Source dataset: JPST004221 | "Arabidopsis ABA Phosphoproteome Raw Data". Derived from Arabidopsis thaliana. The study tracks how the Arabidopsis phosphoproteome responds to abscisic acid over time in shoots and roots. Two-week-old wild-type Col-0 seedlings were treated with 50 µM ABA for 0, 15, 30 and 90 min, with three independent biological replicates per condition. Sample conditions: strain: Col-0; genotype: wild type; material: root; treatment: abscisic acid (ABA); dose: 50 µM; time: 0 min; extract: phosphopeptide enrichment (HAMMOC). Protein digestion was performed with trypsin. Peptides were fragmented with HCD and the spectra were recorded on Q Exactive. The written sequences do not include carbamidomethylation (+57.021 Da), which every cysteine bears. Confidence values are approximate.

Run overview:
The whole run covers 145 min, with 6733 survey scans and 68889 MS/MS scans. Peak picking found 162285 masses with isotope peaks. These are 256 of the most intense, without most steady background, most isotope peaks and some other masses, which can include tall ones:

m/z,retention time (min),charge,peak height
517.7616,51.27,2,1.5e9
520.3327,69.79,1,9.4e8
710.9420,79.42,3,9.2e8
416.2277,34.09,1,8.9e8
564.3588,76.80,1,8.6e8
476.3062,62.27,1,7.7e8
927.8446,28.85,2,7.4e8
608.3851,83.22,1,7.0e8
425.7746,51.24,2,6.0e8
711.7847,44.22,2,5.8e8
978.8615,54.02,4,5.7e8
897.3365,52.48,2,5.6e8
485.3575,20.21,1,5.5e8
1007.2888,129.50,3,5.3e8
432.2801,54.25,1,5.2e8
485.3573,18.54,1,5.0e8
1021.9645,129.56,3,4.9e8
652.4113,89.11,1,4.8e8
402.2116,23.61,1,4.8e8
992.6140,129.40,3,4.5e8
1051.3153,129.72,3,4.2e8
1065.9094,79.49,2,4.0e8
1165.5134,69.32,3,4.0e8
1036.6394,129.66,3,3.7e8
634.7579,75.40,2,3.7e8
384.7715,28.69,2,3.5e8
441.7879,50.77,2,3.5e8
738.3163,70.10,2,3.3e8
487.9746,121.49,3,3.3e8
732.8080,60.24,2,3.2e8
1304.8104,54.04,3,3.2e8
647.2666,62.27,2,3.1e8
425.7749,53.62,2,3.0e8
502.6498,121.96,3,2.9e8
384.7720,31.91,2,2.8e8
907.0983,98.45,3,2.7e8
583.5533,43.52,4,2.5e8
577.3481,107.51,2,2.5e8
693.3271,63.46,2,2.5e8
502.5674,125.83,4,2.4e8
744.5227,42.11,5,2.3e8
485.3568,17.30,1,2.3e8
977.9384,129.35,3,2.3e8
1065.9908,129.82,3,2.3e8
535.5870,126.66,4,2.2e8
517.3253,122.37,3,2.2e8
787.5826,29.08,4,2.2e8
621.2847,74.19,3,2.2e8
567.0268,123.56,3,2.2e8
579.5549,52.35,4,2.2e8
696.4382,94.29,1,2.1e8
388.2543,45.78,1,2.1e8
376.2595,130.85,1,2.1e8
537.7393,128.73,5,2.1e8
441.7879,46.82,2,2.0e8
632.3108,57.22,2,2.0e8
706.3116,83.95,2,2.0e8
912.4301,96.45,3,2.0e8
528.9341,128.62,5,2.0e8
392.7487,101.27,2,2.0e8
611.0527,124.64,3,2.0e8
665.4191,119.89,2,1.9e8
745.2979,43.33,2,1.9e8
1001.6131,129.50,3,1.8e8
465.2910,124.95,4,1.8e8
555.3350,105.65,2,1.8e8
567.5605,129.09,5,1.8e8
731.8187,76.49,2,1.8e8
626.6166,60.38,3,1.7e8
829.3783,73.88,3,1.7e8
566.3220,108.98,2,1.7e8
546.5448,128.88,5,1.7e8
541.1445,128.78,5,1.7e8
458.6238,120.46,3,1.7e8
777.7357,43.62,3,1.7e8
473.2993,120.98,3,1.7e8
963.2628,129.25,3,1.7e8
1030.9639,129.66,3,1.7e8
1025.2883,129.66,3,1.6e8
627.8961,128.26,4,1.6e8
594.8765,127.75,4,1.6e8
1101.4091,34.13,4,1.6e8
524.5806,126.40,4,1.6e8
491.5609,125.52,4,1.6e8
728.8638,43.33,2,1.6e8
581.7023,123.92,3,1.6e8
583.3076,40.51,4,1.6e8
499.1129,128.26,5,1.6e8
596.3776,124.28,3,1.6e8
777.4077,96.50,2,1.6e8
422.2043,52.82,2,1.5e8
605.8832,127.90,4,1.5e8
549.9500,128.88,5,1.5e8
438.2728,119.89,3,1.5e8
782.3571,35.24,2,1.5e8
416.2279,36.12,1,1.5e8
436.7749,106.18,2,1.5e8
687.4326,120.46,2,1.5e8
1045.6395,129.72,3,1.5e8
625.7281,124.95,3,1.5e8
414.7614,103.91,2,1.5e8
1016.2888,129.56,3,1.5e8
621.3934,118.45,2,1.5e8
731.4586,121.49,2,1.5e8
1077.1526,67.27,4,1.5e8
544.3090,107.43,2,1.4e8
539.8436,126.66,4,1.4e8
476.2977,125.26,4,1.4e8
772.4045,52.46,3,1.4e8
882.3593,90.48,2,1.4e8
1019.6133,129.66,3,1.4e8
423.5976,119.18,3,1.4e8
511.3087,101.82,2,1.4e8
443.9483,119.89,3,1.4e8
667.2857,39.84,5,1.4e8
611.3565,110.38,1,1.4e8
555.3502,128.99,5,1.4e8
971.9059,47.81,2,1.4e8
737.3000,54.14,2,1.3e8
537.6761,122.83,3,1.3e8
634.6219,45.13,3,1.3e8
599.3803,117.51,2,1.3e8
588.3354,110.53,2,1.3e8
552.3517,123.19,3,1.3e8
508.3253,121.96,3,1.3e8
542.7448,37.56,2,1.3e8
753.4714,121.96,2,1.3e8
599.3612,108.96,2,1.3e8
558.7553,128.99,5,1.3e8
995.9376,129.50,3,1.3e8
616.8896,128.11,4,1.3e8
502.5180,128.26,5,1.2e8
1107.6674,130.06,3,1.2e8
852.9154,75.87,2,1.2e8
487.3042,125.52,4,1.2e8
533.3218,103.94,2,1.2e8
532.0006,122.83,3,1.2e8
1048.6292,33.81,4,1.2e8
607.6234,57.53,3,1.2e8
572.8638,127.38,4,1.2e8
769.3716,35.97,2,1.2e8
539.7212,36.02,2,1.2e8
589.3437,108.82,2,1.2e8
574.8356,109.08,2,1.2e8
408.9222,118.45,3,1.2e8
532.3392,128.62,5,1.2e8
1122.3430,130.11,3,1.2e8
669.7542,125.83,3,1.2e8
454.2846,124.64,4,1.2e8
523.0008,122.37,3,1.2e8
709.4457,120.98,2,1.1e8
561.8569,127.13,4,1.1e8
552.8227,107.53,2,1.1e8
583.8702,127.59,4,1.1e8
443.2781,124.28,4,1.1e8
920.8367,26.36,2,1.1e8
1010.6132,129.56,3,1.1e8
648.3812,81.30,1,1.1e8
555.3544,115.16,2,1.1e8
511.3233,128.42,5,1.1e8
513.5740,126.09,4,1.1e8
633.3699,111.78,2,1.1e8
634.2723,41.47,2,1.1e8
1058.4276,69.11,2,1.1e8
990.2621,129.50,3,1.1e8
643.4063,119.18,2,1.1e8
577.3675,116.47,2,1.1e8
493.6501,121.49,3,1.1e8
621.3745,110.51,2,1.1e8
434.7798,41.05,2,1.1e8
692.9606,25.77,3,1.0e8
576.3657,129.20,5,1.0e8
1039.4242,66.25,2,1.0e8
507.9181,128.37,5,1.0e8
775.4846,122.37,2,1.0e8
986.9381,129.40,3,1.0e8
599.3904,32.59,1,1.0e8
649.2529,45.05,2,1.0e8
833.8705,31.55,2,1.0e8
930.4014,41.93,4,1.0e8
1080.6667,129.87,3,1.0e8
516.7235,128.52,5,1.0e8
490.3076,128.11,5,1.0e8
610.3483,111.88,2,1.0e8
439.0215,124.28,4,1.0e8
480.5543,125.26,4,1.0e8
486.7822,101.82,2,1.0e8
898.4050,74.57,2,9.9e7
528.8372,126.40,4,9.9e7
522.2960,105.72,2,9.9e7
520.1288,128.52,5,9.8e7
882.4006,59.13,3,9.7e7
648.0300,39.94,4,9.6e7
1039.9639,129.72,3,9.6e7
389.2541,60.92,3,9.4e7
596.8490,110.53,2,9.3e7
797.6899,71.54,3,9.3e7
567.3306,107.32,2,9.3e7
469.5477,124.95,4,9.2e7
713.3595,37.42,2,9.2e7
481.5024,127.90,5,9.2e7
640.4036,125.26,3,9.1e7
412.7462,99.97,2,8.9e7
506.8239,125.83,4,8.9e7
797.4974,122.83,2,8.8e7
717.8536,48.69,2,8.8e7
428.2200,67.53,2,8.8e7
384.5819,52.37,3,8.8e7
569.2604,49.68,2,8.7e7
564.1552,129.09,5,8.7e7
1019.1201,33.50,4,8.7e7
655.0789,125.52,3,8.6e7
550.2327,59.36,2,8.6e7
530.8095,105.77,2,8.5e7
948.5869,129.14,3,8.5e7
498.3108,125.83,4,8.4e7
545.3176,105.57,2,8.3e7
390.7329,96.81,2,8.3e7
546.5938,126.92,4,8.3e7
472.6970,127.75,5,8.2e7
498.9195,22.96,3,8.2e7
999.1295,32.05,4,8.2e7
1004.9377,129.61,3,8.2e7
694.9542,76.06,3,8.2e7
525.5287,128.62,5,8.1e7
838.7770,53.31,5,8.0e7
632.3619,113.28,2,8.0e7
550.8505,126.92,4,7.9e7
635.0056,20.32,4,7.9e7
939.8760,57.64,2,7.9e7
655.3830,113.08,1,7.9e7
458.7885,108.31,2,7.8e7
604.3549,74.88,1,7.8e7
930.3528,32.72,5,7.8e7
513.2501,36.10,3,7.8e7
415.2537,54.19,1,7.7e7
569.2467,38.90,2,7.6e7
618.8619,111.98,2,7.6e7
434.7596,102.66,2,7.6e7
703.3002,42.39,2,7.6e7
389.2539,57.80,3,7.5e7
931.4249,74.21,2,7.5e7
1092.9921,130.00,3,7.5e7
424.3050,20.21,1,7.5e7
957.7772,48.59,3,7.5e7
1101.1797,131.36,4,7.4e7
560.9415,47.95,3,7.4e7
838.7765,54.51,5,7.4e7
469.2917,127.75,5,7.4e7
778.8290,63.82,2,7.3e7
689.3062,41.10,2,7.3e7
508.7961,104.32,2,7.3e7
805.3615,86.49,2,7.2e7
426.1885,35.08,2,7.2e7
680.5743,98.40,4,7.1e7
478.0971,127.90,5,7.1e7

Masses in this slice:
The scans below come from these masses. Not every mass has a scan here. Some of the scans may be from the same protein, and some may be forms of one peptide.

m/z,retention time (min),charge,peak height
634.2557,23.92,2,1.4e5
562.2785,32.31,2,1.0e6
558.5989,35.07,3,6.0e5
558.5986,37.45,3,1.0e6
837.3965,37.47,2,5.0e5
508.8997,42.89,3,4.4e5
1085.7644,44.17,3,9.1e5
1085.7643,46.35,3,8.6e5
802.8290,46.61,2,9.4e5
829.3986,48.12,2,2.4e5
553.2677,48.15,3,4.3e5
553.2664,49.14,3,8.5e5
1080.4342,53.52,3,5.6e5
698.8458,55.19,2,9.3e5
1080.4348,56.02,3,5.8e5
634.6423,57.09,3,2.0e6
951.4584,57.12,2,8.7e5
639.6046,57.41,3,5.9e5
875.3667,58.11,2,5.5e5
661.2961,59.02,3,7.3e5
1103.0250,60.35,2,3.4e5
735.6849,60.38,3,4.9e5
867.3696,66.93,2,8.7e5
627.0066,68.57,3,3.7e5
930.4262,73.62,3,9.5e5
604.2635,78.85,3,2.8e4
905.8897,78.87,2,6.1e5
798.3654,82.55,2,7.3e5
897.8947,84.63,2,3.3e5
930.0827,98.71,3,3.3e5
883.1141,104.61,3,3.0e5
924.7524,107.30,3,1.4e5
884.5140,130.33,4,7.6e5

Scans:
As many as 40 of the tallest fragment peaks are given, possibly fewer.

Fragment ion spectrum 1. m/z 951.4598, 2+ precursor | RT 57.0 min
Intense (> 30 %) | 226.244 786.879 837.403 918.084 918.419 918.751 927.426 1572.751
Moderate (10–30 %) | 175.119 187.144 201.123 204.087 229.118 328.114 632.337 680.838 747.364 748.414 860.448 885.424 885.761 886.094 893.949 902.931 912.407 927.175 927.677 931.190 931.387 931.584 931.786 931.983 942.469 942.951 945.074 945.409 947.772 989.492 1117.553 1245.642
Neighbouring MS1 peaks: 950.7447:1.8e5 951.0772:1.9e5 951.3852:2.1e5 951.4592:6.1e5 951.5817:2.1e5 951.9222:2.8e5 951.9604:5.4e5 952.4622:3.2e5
Peak assignments: y1 175.119, y5 632.337, y6 747.364, y7 860.448, y8 989.492, y9 1117.553, y10 1245.642, y11^2 680.838, y13 1572.751, y13^2 786.879, y14^2 837.403, y15^2 893.949, b2 229.118, y15-NH3^2 885.424, a2 201.123, p-NH3^2 942.951, int(PDD) 328.114
Candidates, best first: {"DITPDDKQELDESLQR": "99%"}

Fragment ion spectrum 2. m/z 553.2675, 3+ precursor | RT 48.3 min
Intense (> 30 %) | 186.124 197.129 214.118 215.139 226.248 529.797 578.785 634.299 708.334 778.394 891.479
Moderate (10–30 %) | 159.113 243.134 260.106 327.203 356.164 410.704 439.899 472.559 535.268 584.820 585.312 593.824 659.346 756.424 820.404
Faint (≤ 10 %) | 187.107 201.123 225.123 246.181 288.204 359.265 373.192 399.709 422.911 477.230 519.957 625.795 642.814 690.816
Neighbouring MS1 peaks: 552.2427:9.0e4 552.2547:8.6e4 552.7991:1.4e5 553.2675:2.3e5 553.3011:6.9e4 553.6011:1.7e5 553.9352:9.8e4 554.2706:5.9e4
Peak assignments: y2 246.181, y3 359.265, y9^2 535.268, y10^2 578.785, y11^2 642.814, y12^2 708.334, y12^3 472.559, b2 243.134, y7-H3PO4 756.424, y10-H3PO4^2 529.797, y11-H3PO4^2 593.824, y11-NH3^2 634.299, y12-H3PO4^2 659.346, b2-H2O 225.123, b3-H2O 356.164, a2 215.139, int(IMQ) 373.192
Candidates, best first: {"EIMQSSKS(+79.97)AQELVK": "90%", "EIMQSS(+79.97)KSAQELVK": "10%"}
Localization is not certain.

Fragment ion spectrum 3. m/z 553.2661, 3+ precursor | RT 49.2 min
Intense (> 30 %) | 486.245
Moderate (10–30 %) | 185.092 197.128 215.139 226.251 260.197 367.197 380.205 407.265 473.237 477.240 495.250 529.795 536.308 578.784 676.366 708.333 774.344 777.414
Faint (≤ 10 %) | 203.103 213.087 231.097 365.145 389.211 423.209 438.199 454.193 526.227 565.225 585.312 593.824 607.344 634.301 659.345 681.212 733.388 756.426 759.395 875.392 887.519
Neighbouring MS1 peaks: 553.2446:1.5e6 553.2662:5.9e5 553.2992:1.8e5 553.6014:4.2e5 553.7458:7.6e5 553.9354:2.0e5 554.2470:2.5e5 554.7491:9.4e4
Peak assignments: y10^2 578.784, y12^2 708.333, y7-H3PO4 756.426, y10-H3PO4^2 529.795, y11-H3PO4^2 593.824, y11-NH3^2 634.301, y12-H3PO4^2 659.345, a2 215.139
Candidates, best first: {"EIMQSSKS(+79.97)AQELVK": "60%", "EIMQS(+79.97)SKSAQELVK": "15%", "EIMQSS(+79.97)KSAQELVK": "15%"}
Localization is not certain.

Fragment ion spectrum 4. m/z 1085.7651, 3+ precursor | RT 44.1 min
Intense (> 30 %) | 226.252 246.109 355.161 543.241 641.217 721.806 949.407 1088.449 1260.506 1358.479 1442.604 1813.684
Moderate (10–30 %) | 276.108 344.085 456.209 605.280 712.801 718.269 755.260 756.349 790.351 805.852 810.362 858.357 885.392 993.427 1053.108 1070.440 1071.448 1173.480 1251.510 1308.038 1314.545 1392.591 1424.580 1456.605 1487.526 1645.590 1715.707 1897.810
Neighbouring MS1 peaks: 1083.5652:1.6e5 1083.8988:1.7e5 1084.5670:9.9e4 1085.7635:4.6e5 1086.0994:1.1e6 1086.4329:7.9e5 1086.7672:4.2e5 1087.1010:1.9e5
Peak assignments: y3 344.085, y6 641.217, y7 755.260, y12 1358.479, y13 1487.526, y15 1645.590, y17 1813.684, b11 1088.449, b13 1314.545, b14 1442.604, b14^2 721.806, b16^2 805.852, b19 1897.810, b19^2 949.407, b21^2 1071.448, b25^2 1308.038, b28^2 1456.605, y3-H3PO4 246.109, y6-H3PO4 543.241, y12-H3PO4 1260.506, y17-H3PO4 1715.707, b11-H2O 1070.440, b14-H2O^2 712.801, p-H3PO4^3 1053.108, int(PEQ) 355.161, int(PASAE) 456.209, int(PM(+15.99)ETEN) 718.269
Candidates, best first: {"GGEQADEGKSEPEQPASAEPM(+15.99)ETENPAEGST(+79.97)": "75%", "GGEQADEGKSEPEQPASAEPM(+15.99)ETENPAEGS(+79.97)T": "15%"}
Localization is not certain.

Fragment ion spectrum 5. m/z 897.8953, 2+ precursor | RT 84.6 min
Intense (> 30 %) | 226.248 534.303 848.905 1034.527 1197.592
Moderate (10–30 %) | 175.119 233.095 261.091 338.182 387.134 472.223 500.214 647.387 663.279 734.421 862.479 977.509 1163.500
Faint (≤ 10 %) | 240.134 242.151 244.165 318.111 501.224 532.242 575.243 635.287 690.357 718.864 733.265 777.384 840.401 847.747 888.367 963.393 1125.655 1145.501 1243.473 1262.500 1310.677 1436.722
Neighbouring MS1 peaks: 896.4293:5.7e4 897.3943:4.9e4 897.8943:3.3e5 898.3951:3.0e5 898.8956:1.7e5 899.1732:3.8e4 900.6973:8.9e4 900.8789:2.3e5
Peak assignments: y1 175.119, y2 338.182, y4 534.303, y5 647.387, y6 734.421, y7 862.479, y8 977.509, y9 1034.527, y10 1197.592, y11 1310.677, b2 261.091, b3 318.111, y12-H3PO4^2 690.357, y13-H3PO4 1436.722, y13-H3PO4^2 718.864, b4-H3PO4 387.134, b5-H3PO4 500.214, b6-H3PO4 663.279, b9-H3PO4 963.393, b11-H3PO4 1163.500, b11-H2O 1243.473, a2 233.095, p-H3PO4^2 848.905
Candidates, best first: {"MEGS(+79.97)LYGDQSLPVYR": "99%"}

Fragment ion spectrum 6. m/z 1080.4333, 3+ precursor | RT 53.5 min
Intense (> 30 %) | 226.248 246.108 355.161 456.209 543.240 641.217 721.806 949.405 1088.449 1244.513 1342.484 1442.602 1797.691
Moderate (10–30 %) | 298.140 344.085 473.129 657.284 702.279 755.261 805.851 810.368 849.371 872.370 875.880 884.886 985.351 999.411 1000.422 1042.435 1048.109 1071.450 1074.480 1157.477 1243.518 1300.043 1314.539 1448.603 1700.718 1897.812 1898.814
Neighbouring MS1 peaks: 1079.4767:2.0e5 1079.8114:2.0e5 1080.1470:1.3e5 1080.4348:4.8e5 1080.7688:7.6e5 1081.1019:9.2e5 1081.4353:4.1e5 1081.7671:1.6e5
Peak assignments: y3 344.085, y4 473.129, y6 641.217, y7 755.261, y9 985.351, y12 1342.484, y17 1797.691, y28^3 999.411, b9 872.370, b11 1088.449, b13 1314.539, b14 1442.602, b14^2 721.806, b16^2 805.851, b17^2 849.371, b18^2 884.886, b19 1897.812, b19^2 949.405, b25^2 1300.043, b28^2 1448.603, y3-H3PO4 246.108, y6-H3PO4 543.240, y7-H3PO4 657.284, y12-H3PO4 1244.513, b18-H2O^2 875.880, int(AEP) 298.140, int(PEQ) 355.161, int(PASAE) 456.209, int(PMETEN) 702.279, b19 M+1 1898.814
Candidates, best first: {"GGEQADEGKSEPEQPASAEPMETENPAEGST(+79.97)": "70%", "GGEQADEGKSEPEQPASAEPMETENPAEGS(+79.97)T": "15%"}
Localization is not certain.

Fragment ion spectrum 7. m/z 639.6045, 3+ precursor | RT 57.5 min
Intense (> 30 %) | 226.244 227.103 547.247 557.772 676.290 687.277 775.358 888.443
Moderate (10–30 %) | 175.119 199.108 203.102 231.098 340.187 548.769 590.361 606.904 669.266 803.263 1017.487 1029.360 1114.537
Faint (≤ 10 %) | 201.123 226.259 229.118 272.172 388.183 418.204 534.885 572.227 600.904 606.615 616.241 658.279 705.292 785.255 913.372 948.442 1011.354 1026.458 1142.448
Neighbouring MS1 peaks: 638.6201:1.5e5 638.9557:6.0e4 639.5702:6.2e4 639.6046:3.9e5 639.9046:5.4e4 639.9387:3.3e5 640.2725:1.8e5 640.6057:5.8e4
Peak assignments: y1 175.119, y3 418.204, y4 547.247, y5 676.290, y6 775.358, y6^2 388.183, y7 888.443, y8 1017.487, y9 1114.537, y9^2 557.772, b2 203.102, b7 803.263, b9 1029.360, b10 1142.448, y5-H2O 658.279, y9-H2O^2 548.769, b7-H3PO4 705.292, b7-H2O 785.255, b9-H2O 1011.354, int(PE-CO) 199.108, int(VE-CO) 201.123, int(PE) 227.103, int(VE) 229.118, int(PEL) 340.187
Candidates, best first: {"TTS(+79.97)CTTAPELVEENER": "60%", "TTSCT(+79.97)TAPELVEENER": "25%", "TTSCTT(+79.97)APELVEENER": "5%"}
Localization is not certain.

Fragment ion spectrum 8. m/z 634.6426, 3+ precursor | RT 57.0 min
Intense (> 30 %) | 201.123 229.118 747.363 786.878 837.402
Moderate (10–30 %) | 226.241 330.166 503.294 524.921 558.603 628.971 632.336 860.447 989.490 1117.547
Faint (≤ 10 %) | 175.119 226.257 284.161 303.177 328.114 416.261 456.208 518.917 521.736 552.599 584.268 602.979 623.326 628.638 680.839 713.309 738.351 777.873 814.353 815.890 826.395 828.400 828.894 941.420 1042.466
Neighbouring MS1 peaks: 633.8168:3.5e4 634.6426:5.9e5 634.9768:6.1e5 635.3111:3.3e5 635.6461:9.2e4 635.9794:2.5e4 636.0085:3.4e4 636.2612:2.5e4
The same neutral mass as scan 1, in a different charge state and at about the same time. Recurring here: that scan's y5, y6, y7, y8, y9, y11^2, y13^2 and y14^2.
Peak assignments: y1 175.119, y2 303.177, y3 416.261, y4 503.294, y5 632.336, y6 747.363, y7 860.447, y8 989.490, y9 1117.547, y10^2 623.326, y11^2 680.839, y12^2 738.351, y13^2 786.878, y13^3 524.921, y14^2 837.402, y14^3 558.603, b2 229.118, b3 330.166, b9 1042.466, b9^2 521.736, y13-H2O^2 777.873, y14-H2O^2 828.400, y14-NH3^2 828.894, a2 201.123, p-H2O^3 628.638, p-NH3^3 628.971, int(PDD) 328.114, int(PDDK) 456.208, int(PDDKQ) 584.268, int(PDDKQE) 713.309
Candidates, best first: {"DITPDDKQELDESLQR": "99%"}

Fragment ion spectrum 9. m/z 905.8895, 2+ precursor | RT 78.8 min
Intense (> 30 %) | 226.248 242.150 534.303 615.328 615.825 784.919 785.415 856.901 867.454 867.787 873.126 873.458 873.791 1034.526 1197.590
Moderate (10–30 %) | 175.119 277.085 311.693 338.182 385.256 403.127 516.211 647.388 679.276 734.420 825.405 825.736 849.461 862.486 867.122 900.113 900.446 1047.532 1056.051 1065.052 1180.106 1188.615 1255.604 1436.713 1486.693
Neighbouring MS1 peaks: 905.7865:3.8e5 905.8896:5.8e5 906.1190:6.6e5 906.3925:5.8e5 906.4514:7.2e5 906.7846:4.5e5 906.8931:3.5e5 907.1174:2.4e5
Against scan 5, the neutral mass is about 15.99 Da heavier. Shared peaks include that scan's y1, y2, y4, y5, y6, y7, y9 and y10. Shifted by that mass: scan 5's b2 to 277.085.
Peak assignments: y1 175.119, y2 338.182, y4 534.303, y5 647.388, y6 734.420, y7 862.486, y9 1034.526, y10 1197.590, b2 277.085, y13-H3PO4 1436.713, b4-H3PO4 403.127, b5-H3PO4 516.211, b6-H3PO4 679.276, p-H3PO4^2 856.901
Candidates, best first: {"M(+15.99)EGS(+79.97)LYGDQSLPVYR": "99%"}

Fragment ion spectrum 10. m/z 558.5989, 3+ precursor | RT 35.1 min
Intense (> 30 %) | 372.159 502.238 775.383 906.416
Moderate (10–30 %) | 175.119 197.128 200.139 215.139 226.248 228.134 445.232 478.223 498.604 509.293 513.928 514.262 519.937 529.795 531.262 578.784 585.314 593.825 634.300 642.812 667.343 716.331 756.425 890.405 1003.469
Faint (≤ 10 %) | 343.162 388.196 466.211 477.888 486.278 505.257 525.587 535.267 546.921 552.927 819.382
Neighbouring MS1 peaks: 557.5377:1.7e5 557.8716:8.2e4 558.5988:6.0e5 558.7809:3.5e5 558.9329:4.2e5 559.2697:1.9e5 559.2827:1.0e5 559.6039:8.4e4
Compared with scan 2, the neutral mass is about 15.99 Da heavier. Shared peaks include that scan's y9^2, y10^2 and y11^2. Moved by the same mass, divided by the ion's charge: that scan's y12^2 to 716.331, y12^3 to 477.888.
Peak assignments: y9^2 535.267, y10^2 578.784, y11^2 642.812, y12^2 716.331, y12^3 477.888, y7-H3PO4 756.425, y9-H3PO4^2 486.278, y10-H3PO4^2 529.795, y11-H3PO4^2 593.825, y11-NH3^2 634.300, y12-H3PO4^2 667.343, b3-H2O 372.159, a2 215.139, p-NH3^3 552.927, y12^3 M+1 478.223
Candidates, best first: {"EIM(+15.99)QSSKS(+79.97)AQELVK": "75%", "EIM(+15.99)QSS(+79.97)KSAQELVK": "15%"}
Localization is not certain.

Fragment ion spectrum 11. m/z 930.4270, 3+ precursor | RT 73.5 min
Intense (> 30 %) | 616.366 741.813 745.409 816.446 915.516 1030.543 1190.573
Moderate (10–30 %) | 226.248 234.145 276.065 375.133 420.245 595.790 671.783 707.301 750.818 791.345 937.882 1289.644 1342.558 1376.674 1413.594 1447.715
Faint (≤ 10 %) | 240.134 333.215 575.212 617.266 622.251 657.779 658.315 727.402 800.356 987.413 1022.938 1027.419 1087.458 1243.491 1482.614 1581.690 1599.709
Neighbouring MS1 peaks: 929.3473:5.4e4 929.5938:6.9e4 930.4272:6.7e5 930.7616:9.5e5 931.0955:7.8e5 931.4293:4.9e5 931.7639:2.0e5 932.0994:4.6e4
Peak assignments: y2 234.145, y3 333.215, y4 420.245, y6 616.366, y7 745.409, y8 816.446, y9 915.516, y10 1030.543, y11 1190.573, y11^2 595.790, y12 1289.644, y13 1376.674, y14 1447.715, b9 1027.419, b11 1243.491, b11^2 622.251, b12 1342.558, b12^2 671.783, b13 1413.594, b13^2 707.301, b14^2 750.818, b15 1599.709, b15^2 800.356, b17^2 937.882, b18^2 987.413, b19^2 1022.938, b20^2 1087.458, y7-H2O 727.402, b6-H3PO4 617.266, b13-H3PO4^2 658.315, b14-H2O 1482.614, b14-H2O^2 741.813, b15-H2O 1581.690, b15-H2O^2 791.345, int(CD) 276.065, int(VCD) 375.133
Candidates, best first: {"IASEM(+15.99)S(+79.97)PSKSEVASVCDVAEPVSVSK": "75%", "IAS(+79.97)EM(+15.99)SPSKSEVASVCDVAEPVSVSK": "15%", "IASEM(+15.99)SPS(+79.97)KSEVASVCDVAEPVSVSK": "5%"}
Localization is not certain.

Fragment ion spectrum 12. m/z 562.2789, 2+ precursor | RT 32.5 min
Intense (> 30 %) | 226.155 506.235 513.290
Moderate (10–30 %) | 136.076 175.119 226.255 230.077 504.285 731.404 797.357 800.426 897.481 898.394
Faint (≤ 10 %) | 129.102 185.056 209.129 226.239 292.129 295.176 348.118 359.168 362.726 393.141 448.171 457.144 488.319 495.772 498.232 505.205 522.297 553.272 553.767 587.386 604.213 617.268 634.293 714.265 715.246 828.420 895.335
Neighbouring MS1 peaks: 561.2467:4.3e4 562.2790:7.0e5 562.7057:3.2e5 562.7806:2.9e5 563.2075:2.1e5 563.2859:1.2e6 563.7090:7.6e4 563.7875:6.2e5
Peak assignments: y1 175.119, y7 731.404, y9^2 498.232, b2 226.155, y8-H3PO4 800.426, y9-H3PO4 897.481, b2-NH3 209.129, b3-H3PO4 295.176, p-H3PO4^2 513.290, p-H2O^2 553.272, p-NH3^2 553.767
Candidates, best first: {"KPS(+79.97)GGIESLR": "99%"}

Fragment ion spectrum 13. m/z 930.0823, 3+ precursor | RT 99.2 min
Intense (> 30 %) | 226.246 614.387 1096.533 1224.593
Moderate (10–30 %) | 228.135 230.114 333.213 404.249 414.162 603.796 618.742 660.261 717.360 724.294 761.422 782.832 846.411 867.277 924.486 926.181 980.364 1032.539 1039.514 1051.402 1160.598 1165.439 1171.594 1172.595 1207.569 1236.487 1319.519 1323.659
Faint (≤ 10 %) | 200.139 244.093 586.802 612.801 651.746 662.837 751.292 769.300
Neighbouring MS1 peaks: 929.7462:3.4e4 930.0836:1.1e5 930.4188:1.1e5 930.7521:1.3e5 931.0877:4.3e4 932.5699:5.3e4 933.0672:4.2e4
Peak assignments: y3 333.213, y4 404.249, y6 614.387, y7 761.422, y8 924.486, y9 1039.514, y10 1096.533, y11 1224.593, y11^2 612.801, y12 1323.659, b3 244.093, b8 867.277, b9 980.364, b10 1051.402, b11 1165.439, b12 1236.487, y10-CH4SO 1032.539, y11-CH4SO 1160.598, y11-NH3 1207.569, y11-H2O^2 603.796, y13-H2O^2 717.360, b5-H3PO4 414.162, b8-H3PO4 769.300, b13-H2O 1319.519, int(QV-CO) 200.139, int(QV) 228.135, int(TQ) 230.114
Candidates, best first: {"AGDST(+79.97)PEELANATQVQGDYM(+15.99)PIASVK": "65%", "AGDS(+79.97)TPEELANATQVQGDYM(+15.99)PIASVK": "35%"}
Localization is not certain.

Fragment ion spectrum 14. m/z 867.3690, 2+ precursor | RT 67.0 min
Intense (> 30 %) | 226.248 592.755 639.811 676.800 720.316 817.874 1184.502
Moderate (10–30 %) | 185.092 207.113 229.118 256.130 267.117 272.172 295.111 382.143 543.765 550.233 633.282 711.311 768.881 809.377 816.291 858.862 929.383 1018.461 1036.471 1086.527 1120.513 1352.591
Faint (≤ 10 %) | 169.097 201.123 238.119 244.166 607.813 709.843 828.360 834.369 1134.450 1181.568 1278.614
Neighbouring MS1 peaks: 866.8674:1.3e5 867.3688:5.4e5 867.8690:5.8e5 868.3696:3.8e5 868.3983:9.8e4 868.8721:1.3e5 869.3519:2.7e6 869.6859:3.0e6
Peak assignments: y2 272.172, y6 816.291, y7 929.383, y10 1184.502, y10^2 592.755, y12 1352.591, y12^2 676.800, y13^2 720.316, b2 295.111, b3 382.143, b5 550.233, y10-H3PO4 1086.527, y10-H3PO4^2 543.765, y13-H2O^2 711.311, a2 267.117, p-NH3^2 858.862, int(PA) 169.097, int(SP) 185.092, int(SPA-H2O) 238.119, int(SPA) 256.130
Candidates, best first: {"MYSPAPSALTEM(+15.99)S(+79.97)PR": "85%"}

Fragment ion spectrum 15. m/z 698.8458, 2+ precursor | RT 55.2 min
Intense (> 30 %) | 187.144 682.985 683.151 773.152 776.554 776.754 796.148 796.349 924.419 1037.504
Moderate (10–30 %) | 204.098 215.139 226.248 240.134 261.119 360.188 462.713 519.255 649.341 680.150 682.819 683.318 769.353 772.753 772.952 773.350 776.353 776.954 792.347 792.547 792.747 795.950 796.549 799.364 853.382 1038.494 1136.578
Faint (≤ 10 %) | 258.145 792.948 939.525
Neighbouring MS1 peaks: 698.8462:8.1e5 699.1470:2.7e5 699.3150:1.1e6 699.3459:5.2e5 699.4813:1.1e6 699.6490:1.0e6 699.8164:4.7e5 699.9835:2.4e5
Peak assignments: y2 204.098, y3 261.119, y4 360.188, b7 853.382, b8 924.419, b8^2 462.713, b9 1037.504, b9^2 519.255, b10 1136.578, b9-H3PO4 939.525
Candidates, best first: {"KNTTS(+79.97)QIAIVGAN": "50%", "KNT(+79.97)TSQIAIVGAN": "15%", "KNTT(+79.97)SQIAIVGAN": "15%"}
Localization is not certain.

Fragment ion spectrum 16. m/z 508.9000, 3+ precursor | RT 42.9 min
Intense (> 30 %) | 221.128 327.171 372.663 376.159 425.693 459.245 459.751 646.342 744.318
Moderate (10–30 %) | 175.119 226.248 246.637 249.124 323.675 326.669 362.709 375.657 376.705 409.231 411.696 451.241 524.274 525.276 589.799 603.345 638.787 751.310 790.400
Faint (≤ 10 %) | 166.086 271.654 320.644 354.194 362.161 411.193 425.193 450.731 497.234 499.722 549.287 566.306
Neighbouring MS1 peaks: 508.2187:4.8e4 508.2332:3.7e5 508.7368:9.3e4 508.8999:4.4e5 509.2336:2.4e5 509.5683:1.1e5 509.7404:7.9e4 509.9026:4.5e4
Peak assignments: y1 175.119, y3 409.231, y6 744.318, y6^2 372.663, y12^2 638.787, b2 249.124, y4-H3PO4^2 246.637, y5-H3PO4 549.287, y6-H3PO4 646.342, y6-H3PO4^2 323.675, y12-H3PO4^2 589.799, a2 221.128
Candidates, best first: {"TFSSTGSLPGT(+79.97)PHR": "90%"}

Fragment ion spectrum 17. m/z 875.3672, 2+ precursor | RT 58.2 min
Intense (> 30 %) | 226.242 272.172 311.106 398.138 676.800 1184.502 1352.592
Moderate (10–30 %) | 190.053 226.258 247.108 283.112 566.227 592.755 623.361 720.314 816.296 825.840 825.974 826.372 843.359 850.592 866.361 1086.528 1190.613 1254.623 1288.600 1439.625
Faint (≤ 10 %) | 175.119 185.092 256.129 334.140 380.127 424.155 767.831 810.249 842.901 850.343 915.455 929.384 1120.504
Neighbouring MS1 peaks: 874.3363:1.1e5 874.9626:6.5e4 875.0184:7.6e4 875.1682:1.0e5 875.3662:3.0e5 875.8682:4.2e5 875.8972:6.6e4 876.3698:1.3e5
Relative to scan 14, the neutral mass is about 16.00 Da heavier. The peaks in common include scan 14's y2, y6, y7, y10, y10^2, y12, y12^2 and y13^2. Shifted by that mass: that scan's b2 to 311.106, b3 to 398.138, b5 to 566.227.
Peak assignments: y1 175.119, y2 272.172, y6 816.296, y7 929.384, y10 1184.502, y10^2 592.755, y12 1352.592, y12^2 676.800, y13 1439.625, y13^2 720.314, b2 311.106, b3 398.138, b5 566.227, y10-H3PO4 1086.528, y10-CH4SO 1120.504, y12-H3PO4 1254.623, y12-CH4SO 1288.600, b2-CH4SO 247.108, b3-CH4SO 334.140, b3-H2O 380.127, a2 283.112, p-H3PO4^2 826.372, p-H2O^2 866.361, int(SP) 185.092, int(SPA) 256.129
Candidates, best first: {"M(+15.99)YSPAPSALTEM(+15.99)S(+79.97)PR": "95%"}

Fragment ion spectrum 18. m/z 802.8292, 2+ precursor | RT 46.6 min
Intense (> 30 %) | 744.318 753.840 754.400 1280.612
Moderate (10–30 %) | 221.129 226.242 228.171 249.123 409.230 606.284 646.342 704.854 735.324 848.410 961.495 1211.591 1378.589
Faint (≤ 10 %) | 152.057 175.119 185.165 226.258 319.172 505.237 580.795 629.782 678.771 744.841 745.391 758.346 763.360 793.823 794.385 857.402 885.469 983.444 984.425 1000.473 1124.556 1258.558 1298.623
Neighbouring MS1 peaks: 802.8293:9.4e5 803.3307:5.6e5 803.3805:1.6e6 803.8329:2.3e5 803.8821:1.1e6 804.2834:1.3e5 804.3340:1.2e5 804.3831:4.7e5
Relative to scan 16, this peptide measures about 79.97 Da heavier. The peaks in common include that scan's b2, y1, y3 and y6. Moved by the same mass, divided by the ion's charge: that scan's y12^2 to 678.771.
Peak assignments: y1 175.119, y3 409.230, y6 744.318, y7 857.402, y12^2 678.771, b2 249.123, y6-H3PO4 646.342, y9-H3PO4 983.444, y12-H3PO4 1258.558, y12-H3PO4^2 629.782, b8-H3PO4 763.360, a2 221.129, p-H3PO4^2 753.840, p-H2O^2 793.823
Candidates, best first: {"TFSSTGS(+79.97)LPGT(+79.97)PHR": "55%", "TFS(+79.97)STGSLPGT(+79.97)PHR": "15%", "TFSS(+79.97)TGSLPGT(+79.97)PHR": "10%", "TFSST(+79.97)GSLPGT(+79.97)PHR": "10%"}
Localization is not certain.

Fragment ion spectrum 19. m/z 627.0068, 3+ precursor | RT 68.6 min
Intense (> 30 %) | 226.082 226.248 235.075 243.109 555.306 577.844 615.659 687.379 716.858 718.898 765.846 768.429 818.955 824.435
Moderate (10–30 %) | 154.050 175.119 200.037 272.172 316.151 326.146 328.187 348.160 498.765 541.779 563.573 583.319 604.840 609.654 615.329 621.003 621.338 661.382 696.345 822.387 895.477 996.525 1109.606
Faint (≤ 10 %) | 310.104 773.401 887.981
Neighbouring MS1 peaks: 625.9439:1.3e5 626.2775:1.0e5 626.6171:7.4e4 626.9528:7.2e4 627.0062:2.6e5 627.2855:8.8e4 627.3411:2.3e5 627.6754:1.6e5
Peak assignments: y1 175.119, y6 687.379, y7 824.435, y8 895.477, y9 996.525, y9^2 498.765, y10 1109.606, y10^2 555.306, y11^2 604.840, y12^2 661.382, y13^2 718.898, y14^2 768.429, y15^2 818.955, b2 243.109, b2-NH3 226.082, b3-H2O 326.146, p-H2O^3 621.003, int(TVD) 316.151, int(VDL) 328.187, p-H2O^3 M+1 621.338
Candidates, best first: {"NQTVDLVLTAHPTQSVR": "99%"}

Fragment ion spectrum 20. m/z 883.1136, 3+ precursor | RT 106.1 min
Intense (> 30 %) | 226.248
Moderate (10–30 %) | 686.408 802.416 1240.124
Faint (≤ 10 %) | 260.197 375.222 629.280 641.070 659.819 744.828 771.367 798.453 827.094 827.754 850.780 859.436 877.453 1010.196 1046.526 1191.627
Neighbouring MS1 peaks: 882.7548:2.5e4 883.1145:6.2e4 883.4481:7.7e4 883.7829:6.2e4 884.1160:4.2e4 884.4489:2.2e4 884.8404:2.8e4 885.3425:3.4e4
Peak assignments: y2 260.197, y3 375.222, y6 686.408, y15^2 802.416, y23^2 1240.124, y24^3 859.436
Candidates, best first: {"APPATLTS(+79.97)PKPPSSSDFSIPTIDLK": "45%", "APPATLT(+79.97)SPKPPSSSDFSIPTIDLK": "5%", "APPAT(+79.97)LTSPKPPSSSDFSIPTIDLK": "5%"}
Localization is not certain.

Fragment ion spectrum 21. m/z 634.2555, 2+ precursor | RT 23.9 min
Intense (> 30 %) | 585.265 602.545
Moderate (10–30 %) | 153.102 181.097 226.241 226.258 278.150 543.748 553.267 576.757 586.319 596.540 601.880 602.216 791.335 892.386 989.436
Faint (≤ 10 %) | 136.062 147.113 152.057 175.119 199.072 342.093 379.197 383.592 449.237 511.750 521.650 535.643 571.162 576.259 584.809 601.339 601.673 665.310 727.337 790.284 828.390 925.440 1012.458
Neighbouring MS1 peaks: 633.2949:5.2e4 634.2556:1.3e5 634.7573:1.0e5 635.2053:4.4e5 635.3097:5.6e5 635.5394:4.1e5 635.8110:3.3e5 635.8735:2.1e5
Peak assignments: y1 175.119, y6 791.335, y7 892.386, y8 989.436, y9^2 543.748, y6-CH4SO 727.337, y7-CH4SO 828.390, y8-CH4SO 925.440, y9-CH4SO^2 511.750, b2-H3PO4 181.097, b3-H3PO4 278.150, b4-H3PO4 379.197, p-H3PO4^2 585.265
Candidates, best first: {"T(+79.97)PPTPQDEM(+15.99)R": "99%"}

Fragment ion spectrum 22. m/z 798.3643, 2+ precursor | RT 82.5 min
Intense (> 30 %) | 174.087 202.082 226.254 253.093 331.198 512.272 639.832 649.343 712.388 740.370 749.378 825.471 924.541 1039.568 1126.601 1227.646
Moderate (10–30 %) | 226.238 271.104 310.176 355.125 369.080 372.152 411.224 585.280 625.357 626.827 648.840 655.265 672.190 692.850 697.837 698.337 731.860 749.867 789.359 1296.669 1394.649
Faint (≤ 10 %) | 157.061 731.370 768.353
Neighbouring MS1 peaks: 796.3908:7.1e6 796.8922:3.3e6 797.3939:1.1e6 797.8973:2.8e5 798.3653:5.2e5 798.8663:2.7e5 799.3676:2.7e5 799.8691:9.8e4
Peak assignments: y2 310.176, y3 411.224, y4 512.272, y5 625.357, y6 712.388, y7 825.471, y8 924.541, y9 1039.568, y10 1126.601, y11 1227.646, y12 1394.649, b2 202.082, b3 369.080, b6 672.190, y12-H3PO4 1296.669, y12-H3PO4^2 648.840, b3-H3PO4 271.104, b4-H3PO4 372.152, a2 174.087, p-H3PO4^2 749.378, p-H2O^2 789.359, y12-H3PO4^2 M+1 649.343
Candidates, best first: {"NSS(+79.97)TSDVLSLTTYK": "98%"}

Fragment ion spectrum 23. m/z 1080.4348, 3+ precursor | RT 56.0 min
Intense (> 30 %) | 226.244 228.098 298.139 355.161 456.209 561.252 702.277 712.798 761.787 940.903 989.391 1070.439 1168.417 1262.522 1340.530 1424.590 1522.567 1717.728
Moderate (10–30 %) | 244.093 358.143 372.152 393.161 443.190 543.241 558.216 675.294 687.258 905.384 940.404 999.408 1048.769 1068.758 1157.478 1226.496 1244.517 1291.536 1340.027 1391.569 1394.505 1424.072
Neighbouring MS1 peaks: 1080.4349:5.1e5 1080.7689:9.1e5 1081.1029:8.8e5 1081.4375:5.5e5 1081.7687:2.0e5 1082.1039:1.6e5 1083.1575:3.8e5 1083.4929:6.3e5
Peak assignments: y4 393.161, y6 561.252, y7 675.294, y9 905.384, y12 1262.522, y13 1391.569, y17 1717.728, y28^3 999.408, b3 244.093, b4 372.152, b5 443.190, b6 558.216, b7 687.258, b11 1168.417, b13 1394.505, b14 1522.567, b14^2 761.787, b19^2 989.391, b25^2 1340.027, b27^2 1424.072, y6-H2O 543.241, y12-H2O 1244.517, b11-H3PO4 1070.439, b14-H3PO4 1424.590, b14-H3PO4^2 712.798, b19-H3PO4^2 940.404, int(AEP) 298.139, int(PEQ) 355.161, int(EPM) 358.143, int(PASAE) 456.209, int(PMETEN) 702.277, b19-H3PO4^2 M+1 940.903, b25^2 M+1 1340.530
Candidates, best first: {"GGEQADEGKS(+79.97)EPEQPASAEPMETENPAEGST": "90%"}

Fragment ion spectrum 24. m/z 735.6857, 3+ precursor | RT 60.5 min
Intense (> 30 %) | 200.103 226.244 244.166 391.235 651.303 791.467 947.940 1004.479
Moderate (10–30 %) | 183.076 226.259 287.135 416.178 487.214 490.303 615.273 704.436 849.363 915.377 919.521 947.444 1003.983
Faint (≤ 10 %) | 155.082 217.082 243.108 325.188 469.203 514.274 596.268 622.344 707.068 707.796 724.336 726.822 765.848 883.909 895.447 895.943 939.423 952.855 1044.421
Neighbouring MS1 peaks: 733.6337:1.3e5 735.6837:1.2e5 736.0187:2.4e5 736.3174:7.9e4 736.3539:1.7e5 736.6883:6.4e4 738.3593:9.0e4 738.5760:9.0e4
Peak assignments: y2 244.166, y3 391.235, y4 490.303, y6 704.436, y7 791.467, y8 919.521, y17^2 895.447, b3 200.103, b4 287.135, b5 416.178, b6 487.214, b7 615.273, b11 915.377, b12 1044.421, b6-H2O 469.203, int(SE) 217.082, int(NQ) 243.108, y17^2 M+1 895.943
Candidates, best first: {"GAASEAQN(+0.98)GGAENQQSTIVFPK": "90%"}

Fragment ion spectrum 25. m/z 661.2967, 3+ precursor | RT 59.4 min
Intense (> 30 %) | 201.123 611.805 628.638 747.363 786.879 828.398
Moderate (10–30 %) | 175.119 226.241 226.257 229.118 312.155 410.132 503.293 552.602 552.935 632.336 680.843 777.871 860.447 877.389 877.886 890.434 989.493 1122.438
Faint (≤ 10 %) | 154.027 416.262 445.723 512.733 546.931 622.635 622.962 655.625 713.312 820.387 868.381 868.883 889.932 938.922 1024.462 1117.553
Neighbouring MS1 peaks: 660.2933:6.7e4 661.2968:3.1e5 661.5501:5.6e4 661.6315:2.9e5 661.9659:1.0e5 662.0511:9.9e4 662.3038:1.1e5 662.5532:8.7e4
Against scan 8, the neutral mass is about 79.96 Da heavier. Shared peaks include that scan's y4, y5, y6, y7, y8, y9, y11^2 and y13^2. Shifted by that mass, divided by the ion's charge: scan 8's b3 to 410.132, b9 to 1122.438, y14^2 to 877.389.
Peak assignments: y1 175.119, y3 416.262, y4 503.293, y5 632.336, y6 747.363, y7 860.447, y8 989.493, y9 1117.553, y11^2 680.843, y13^2 786.879, y14^2 877.389, b2 229.118, b3 410.132, b9 1122.438, y13-H2O^2 777.871, y14-H3PO4^2 828.398, y14-H2O^2 868.381, b3-H3PO4 312.155, b9-H3PO4 1024.462, b9-H3PO4^2 512.733, a2 201.123, p-H3PO4^3 628.638, p-NH3^3 655.625, int(PDDKQE) 713.312, y14-H2O^2 M+1 868.883, y14^2 M+1 877.886
Candidates, best first: {"DIT(+79.97)PDDKQELDESLQR": "99%"}

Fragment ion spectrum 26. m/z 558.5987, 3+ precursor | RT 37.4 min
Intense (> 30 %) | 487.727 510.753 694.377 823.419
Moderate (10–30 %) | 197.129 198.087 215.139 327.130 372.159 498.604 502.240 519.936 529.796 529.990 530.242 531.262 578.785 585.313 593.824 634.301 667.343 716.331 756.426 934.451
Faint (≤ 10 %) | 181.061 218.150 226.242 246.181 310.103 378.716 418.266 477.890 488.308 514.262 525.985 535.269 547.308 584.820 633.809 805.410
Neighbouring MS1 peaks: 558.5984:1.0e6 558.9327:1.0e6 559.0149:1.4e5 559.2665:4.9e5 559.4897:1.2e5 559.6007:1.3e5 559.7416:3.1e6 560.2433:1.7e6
Relative to scan 2, this peptide measures about 15.99 Da heavier. Shared peaks include scan 2's y2, y9^2 and y10^2. Shifted by that mass, divided by the ion's charge: scan 2's y12^2 to 716.331, y12^3 to 477.890.
Peak assignments: y2 246.181, y4 488.308, y9^2 535.269, y10^2 578.785, y12^2 716.331, y12^3 477.890, y7-H3PO4 756.426, y7-H3PO4^2 378.716, y10-H3PO4^2 529.796, y11-H3PO4^2 593.824, y11-H2O^2 633.809, y11-NH3^2 634.301, y12-H3PO4^2 667.343, b3-H2O 372.159, a2 215.139
Candidates, best first: {"EIM(+15.99)QSSKS(+79.97)AQELVK": "90%", "EIM(+15.99)QSS(+79.97)KSAQELVK": "5%"}
Localization is not certain.

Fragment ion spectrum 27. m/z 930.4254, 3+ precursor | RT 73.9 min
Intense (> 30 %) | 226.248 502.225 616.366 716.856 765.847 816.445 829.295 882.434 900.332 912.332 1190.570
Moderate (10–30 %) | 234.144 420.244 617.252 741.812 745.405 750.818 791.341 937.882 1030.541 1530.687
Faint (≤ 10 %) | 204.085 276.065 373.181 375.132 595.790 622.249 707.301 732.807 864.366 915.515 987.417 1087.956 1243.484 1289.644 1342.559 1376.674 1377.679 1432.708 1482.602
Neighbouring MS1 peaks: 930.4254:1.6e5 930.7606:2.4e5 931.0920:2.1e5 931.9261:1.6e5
Peak assignments: y2 234.144, y4 420.244, y6 616.366, y7 745.405, y8 816.445, y9 915.515, y10 1030.541, y11 1190.570, y11^2 595.790, y12 1289.644, y13 1376.674, b11 1243.484, b11^2 622.249, b12 1342.559, b13^2 707.301, b14^2 750.818, b17^2 937.882, b18^2 987.417, b14-H2O^2 741.812, b15-H2O^2 791.341, int(CD) 276.065, int(VCD) 375.132, y13 M+1 1377.679
Candidates, best first: {"IASEM(+15.99)S(+79.97)PSKSEVASVCDVAEPVSVSK": "75%", "IAS(+79.97)EM(+15.99)SPSKSEVASVCDVAEPVSVSK": "15%", "IASEM(+15.99)SPS(+79.97)KSEVASVCDVAEPVSVSK": "5%"}
Localization is not certain.

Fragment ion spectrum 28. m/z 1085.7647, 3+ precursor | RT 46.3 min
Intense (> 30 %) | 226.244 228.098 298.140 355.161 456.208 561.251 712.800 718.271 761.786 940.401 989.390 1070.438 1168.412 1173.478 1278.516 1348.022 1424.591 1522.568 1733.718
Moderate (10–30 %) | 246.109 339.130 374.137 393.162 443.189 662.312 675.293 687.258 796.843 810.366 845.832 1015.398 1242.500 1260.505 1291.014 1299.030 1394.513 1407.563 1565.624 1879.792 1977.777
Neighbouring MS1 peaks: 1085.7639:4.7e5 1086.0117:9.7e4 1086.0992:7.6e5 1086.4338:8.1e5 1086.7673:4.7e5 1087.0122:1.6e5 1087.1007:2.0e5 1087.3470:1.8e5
Relative to scan 23, this peptide measures about 15.99 Da heavier. Recurring here: scan 23's b11, b13, b14, b14^2, b19^2, y4, y6 and y7. Shifted by that mass, divided by the ion's charge: scan 23's b25^2 to 1348.022, y12 to 1278.516, y13 to 1407.563, y17 to 1733.718.
Peak assignments: y4 393.162, y6 561.251, y7 675.293, y12 1278.516, y13 1407.563, y15 1565.624, y17 1733.718, b5 443.189, b7 687.258, b11 1168.412, b13 1394.513, b14 1522.568, b14^2 761.786, b16^2 845.832, b19 1977.777, b19^2 989.390, b24^2 1291.014, b25^2 1348.022, y3-H2O 246.109, y12-H2O 1260.505, b11-H3PO4 1070.438, b14-H3PO4 1424.591, b14-H3PO4^2 712.800, b16-H3PO4^2 796.843, b19-H3PO4 1879.792, b19-H3PO4^2 940.401, b25-H3PO4^2 1299.030, int(AEP) 298.140, int(PEQ) 355.161, int(EPM(+15.99)) 374.137, int(PASAE) 456.208, int(PM(+15.99)ETEN) 718.271
Candidates, best first: {"GGEQADEGKS(+79.97)EPEQPASAEPM(+15.99)ETENPAEGST": "90%"}

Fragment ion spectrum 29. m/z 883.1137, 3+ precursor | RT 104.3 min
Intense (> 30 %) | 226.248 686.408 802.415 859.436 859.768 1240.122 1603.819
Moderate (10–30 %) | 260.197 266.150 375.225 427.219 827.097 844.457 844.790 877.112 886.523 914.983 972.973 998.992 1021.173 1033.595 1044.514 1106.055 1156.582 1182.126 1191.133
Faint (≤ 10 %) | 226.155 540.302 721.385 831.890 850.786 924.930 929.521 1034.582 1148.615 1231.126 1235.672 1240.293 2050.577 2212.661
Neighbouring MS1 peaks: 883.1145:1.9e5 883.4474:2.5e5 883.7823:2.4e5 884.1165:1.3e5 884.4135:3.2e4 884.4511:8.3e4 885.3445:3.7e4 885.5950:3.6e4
Peak assignments: y2 260.197, y3 375.225, y6 686.408, y8 886.523, y9 1033.595, y10 1148.615, y15 1603.819, y15^2 802.415, y17^2 914.983, y23^2 1240.122, y24^3 859.436, b3 266.150, b10 1044.514, b18^2 924.930, y23-H3PO4^2 1191.133, y23-H2O^2 1231.126, b8-H3PO4 721.385, p-H2O^3 877.112, int(PK) 226.155, int(PTID) 427.219, int(PTIDL) 540.302, y24^3 M+1 859.768
Candidates, best first: {"APPATLTS(+79.97)PKPPSSSDFSIPTIDLK": "65%", "APPAT(+79.97)LTSPKPPSSSDFSIPTIDLK": "15%", "APPATLT(+79.97)SPKPPSSSDFSIPTIDLK": "15%"}
Localization is not certain.

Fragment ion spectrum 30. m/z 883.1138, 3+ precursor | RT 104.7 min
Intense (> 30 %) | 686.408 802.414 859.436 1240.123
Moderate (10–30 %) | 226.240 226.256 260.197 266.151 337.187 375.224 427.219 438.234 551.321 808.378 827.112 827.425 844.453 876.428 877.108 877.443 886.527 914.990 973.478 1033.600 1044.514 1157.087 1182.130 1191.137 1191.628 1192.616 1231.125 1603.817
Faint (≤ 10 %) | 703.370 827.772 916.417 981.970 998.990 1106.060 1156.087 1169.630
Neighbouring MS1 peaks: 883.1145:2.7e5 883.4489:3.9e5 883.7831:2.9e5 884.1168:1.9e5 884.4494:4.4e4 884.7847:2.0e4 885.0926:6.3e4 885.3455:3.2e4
Peak assignments: y2 260.197, y3 375.224, y6 686.408, y8 886.527, y9 1033.600, y15 1603.817, y15^2 802.414, y17^2 914.990, y21^2 1156.087, y23^2 1240.123, y24^3 859.436, b3 266.151, b4 337.187, b5 438.234, b6 551.321, b9 916.417, b10 1044.514, y23-H3PO4^2 1191.137, y23-H2O^2 1231.125, p-H2O^3 877.108, p-NH3^3 877.443, int(PTID) 427.219
Candidates, best first: {"APPATLTS(+79.97)PKPPSSSDFSIPTIDLK": "85%", "APPATLT(+79.97)SPKPPSSSDFSIPTIDLK": "10%"}
Localization is not certain.

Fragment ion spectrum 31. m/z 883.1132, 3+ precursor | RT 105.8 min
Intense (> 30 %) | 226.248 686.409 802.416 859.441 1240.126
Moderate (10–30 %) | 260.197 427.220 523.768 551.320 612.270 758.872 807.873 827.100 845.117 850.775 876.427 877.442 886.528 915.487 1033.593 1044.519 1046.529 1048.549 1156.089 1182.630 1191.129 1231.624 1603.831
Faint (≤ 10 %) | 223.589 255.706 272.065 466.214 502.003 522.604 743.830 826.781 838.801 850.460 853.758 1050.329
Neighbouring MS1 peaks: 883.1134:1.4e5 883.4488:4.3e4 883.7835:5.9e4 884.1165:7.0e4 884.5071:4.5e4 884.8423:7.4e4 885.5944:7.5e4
The same precursor as scan 30. Recurring here: scan 30's y6, y8, y9, y15, y15^2, y21^2, y23^2 and y24^3.
Peak assignments: y2 260.197, y6 686.409, y8 886.528, y9 1033.593, y15 1603.831, y15^2 802.416, y21^2 1156.089, y23^2 1240.126, y24^3 859.441, b6 551.320, b10 1044.519, b16^2 807.873, y23-H3PO4^2 1191.129, y23-NH3^2 1231.624, p-H3PO4^3 850.460, p-NH3^3 877.442, int(PTID) 427.220
Candidates, best first: {"APPATLTS(+79.97)PKPPSSSDFSIPTIDLK": "75%", "APPATLT(+79.97)SPKPPSSSDFSIPTIDLK": "15%"}
Localization is not certain.

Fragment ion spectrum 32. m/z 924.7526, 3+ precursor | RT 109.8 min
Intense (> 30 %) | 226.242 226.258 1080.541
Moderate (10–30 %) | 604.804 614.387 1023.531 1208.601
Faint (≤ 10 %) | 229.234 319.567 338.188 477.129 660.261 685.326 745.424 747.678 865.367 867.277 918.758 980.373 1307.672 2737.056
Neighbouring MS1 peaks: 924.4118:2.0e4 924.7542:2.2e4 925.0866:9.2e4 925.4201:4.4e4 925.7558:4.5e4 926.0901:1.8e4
Peak assignments: y6 614.387, y7 745.424, y9 1023.531, y10 1080.541, y11 1208.601, y11^2 604.804, y12 1307.672, b8 867.277, b9 980.373, p-H2O^3 918.758
Candidates, best first: {"AGDST(+79.97)PEELANATQVQGDYMPIASVK": "60%", "AGDS(+79.97)TPEELANATQVQGDYMPIASVK": "30%"}
Localization is not certain.

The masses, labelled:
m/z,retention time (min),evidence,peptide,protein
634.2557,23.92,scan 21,T(+79.97)PPTPQDEM(+15.99)R,PPC3 (or a close relative)
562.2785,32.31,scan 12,KPS(+79.97)GGIESLR,PPC3 (or a close relative)
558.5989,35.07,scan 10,EIM(+15.99)QSSKS(+79.97)AQELVK (site uncertain),PPC3
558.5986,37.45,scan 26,EIM(+15.99)QSSKS(+79.97)AQELVK (site uncertain),PPC3
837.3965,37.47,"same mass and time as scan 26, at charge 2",EIM(+15.99)QSSKS(+79.97)AQELVK (site uncertain),PPC3
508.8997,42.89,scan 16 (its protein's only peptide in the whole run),TFSSTGSLPGT(+79.97)PHR,KTN80.4 (rests on one peptide)
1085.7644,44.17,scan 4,GGEQADEGKSEPEQPASAEPM(+15.99)ETENPAEGST(+79.97) (site uncertain),HSP70-14
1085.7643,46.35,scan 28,GGEQADEGKS(+79.97)EPEQPASAEPM(+15.99)ETENPAEGST,HSP70-14
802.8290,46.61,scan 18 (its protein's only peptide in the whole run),TFSSTGS(+79.97)LPGT(+79.97)PHR (site uncertain),KTN80.4 (rests on one peptide)
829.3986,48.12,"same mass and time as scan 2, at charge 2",EIMQSSKS(+79.97)AQELVK (site uncertain),PPC3
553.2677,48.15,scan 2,EIMQSSKS(+79.97)AQELVK (site uncertain),PPC3
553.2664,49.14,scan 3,EIMQSSKS(+79.97)AQELVK (site uncertain),PPC3
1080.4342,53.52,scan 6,GGEQADEGKSEPEQPASAEPMETENPAEGST(+79.97) (site uncertain),HSP70-14
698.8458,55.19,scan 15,KNTTS(+79.97)QIAIVGAN (only a guess),"CLC-C, if the peptide is right"
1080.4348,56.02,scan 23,GGEQADEGKS(+79.97)EPEQPASAEPMETENPAEGST,HSP70-14
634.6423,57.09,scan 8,DITPDDKQELDESLQR,PPC3
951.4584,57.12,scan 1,DITPDDKQELDESLQR,PPC3
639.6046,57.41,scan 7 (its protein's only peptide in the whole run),TTS(+79.97)CTTAPELVEENER (site uncertain),HSFB2B (rests on one peptide)
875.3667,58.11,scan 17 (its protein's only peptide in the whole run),M(+15.99)YSPAPSALTEM(+15.99)S(+79.97)PR,IQD19 (rests on one peptide)
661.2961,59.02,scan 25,DIT(+79.97)PDDKQELDESLQR,PPC3
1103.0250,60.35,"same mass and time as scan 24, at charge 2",GAASEAQN(+0.98)GGAENQQSTIVFPK,HSP70-14
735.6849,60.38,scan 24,GAASEAQN(+0.98)GGAENQQSTIVFPK,HSP70-14
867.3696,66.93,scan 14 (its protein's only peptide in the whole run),MYSPAPSALTEM(+15.99)S(+79.97)PR,IQD19 (rests on one peptide)
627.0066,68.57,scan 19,NQTVDLVLTAHPTQSVR,PPC3 (or a close relative)
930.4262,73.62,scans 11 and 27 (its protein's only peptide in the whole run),IASEM(+15.99)S(+79.97)PSKSEVASVCDVAEPVSVSK (site uncertain),Ribosomal RNA processing protein 1 homolog (A0A178U9N3) (rests on one peptide)
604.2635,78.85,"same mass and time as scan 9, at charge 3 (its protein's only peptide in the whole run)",M(+15.99)EGS(+79.97)LYGDQSLPVYR,MRS2-10 (rests on one peptide)
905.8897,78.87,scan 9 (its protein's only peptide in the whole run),M(+15.99)EGS(+79.97)LYGDQSLPVYR,MRS2-10 (rests on one peptide)
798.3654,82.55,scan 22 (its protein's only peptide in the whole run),NSS(+79.97)TSDVLSLTTYK,Uncharacterized protein (A0A178VTC6) (rests on one peptide)
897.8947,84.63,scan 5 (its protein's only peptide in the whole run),MEGS(+79.97)LYGDQSLPVYR,MRS2-10 (rests on one peptide)
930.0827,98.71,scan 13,AGDST(+79.97)PEELANATQVQGDYM(+15.99)PIASVK (site uncertain),RPL13D
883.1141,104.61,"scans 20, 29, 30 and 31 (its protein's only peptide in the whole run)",APPATLTS(+79.97)PKPPSSSDFSIPTIDLK (site uncertain),At1g06620 (rests on one peptide)
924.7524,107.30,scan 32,AGDST(+79.97)PEELANATQVQGDYMPIASVK (site uncertain),RPL13D
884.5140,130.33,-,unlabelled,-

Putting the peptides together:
- Scans 1, 2, 3, 8, 10, 12, 19, 21, 25 and 26: 5 peptides of Phosphoenolpyruvate carboxylase 3 (PPC3, Q84VW9). These scans cover residues 163-179, 200-215, 229-238, 761-770 and 925-938 of its 968 residues. 3 of the peptides could also come from a close relative.
- Scans 4, 6, 23, 24 and 28: 2 peptides of Heat shock 70 kDa protein 14 (HSP70-14, Q9S7C0). These scans cover residues 405-426 and 801-831 of its 831 residues.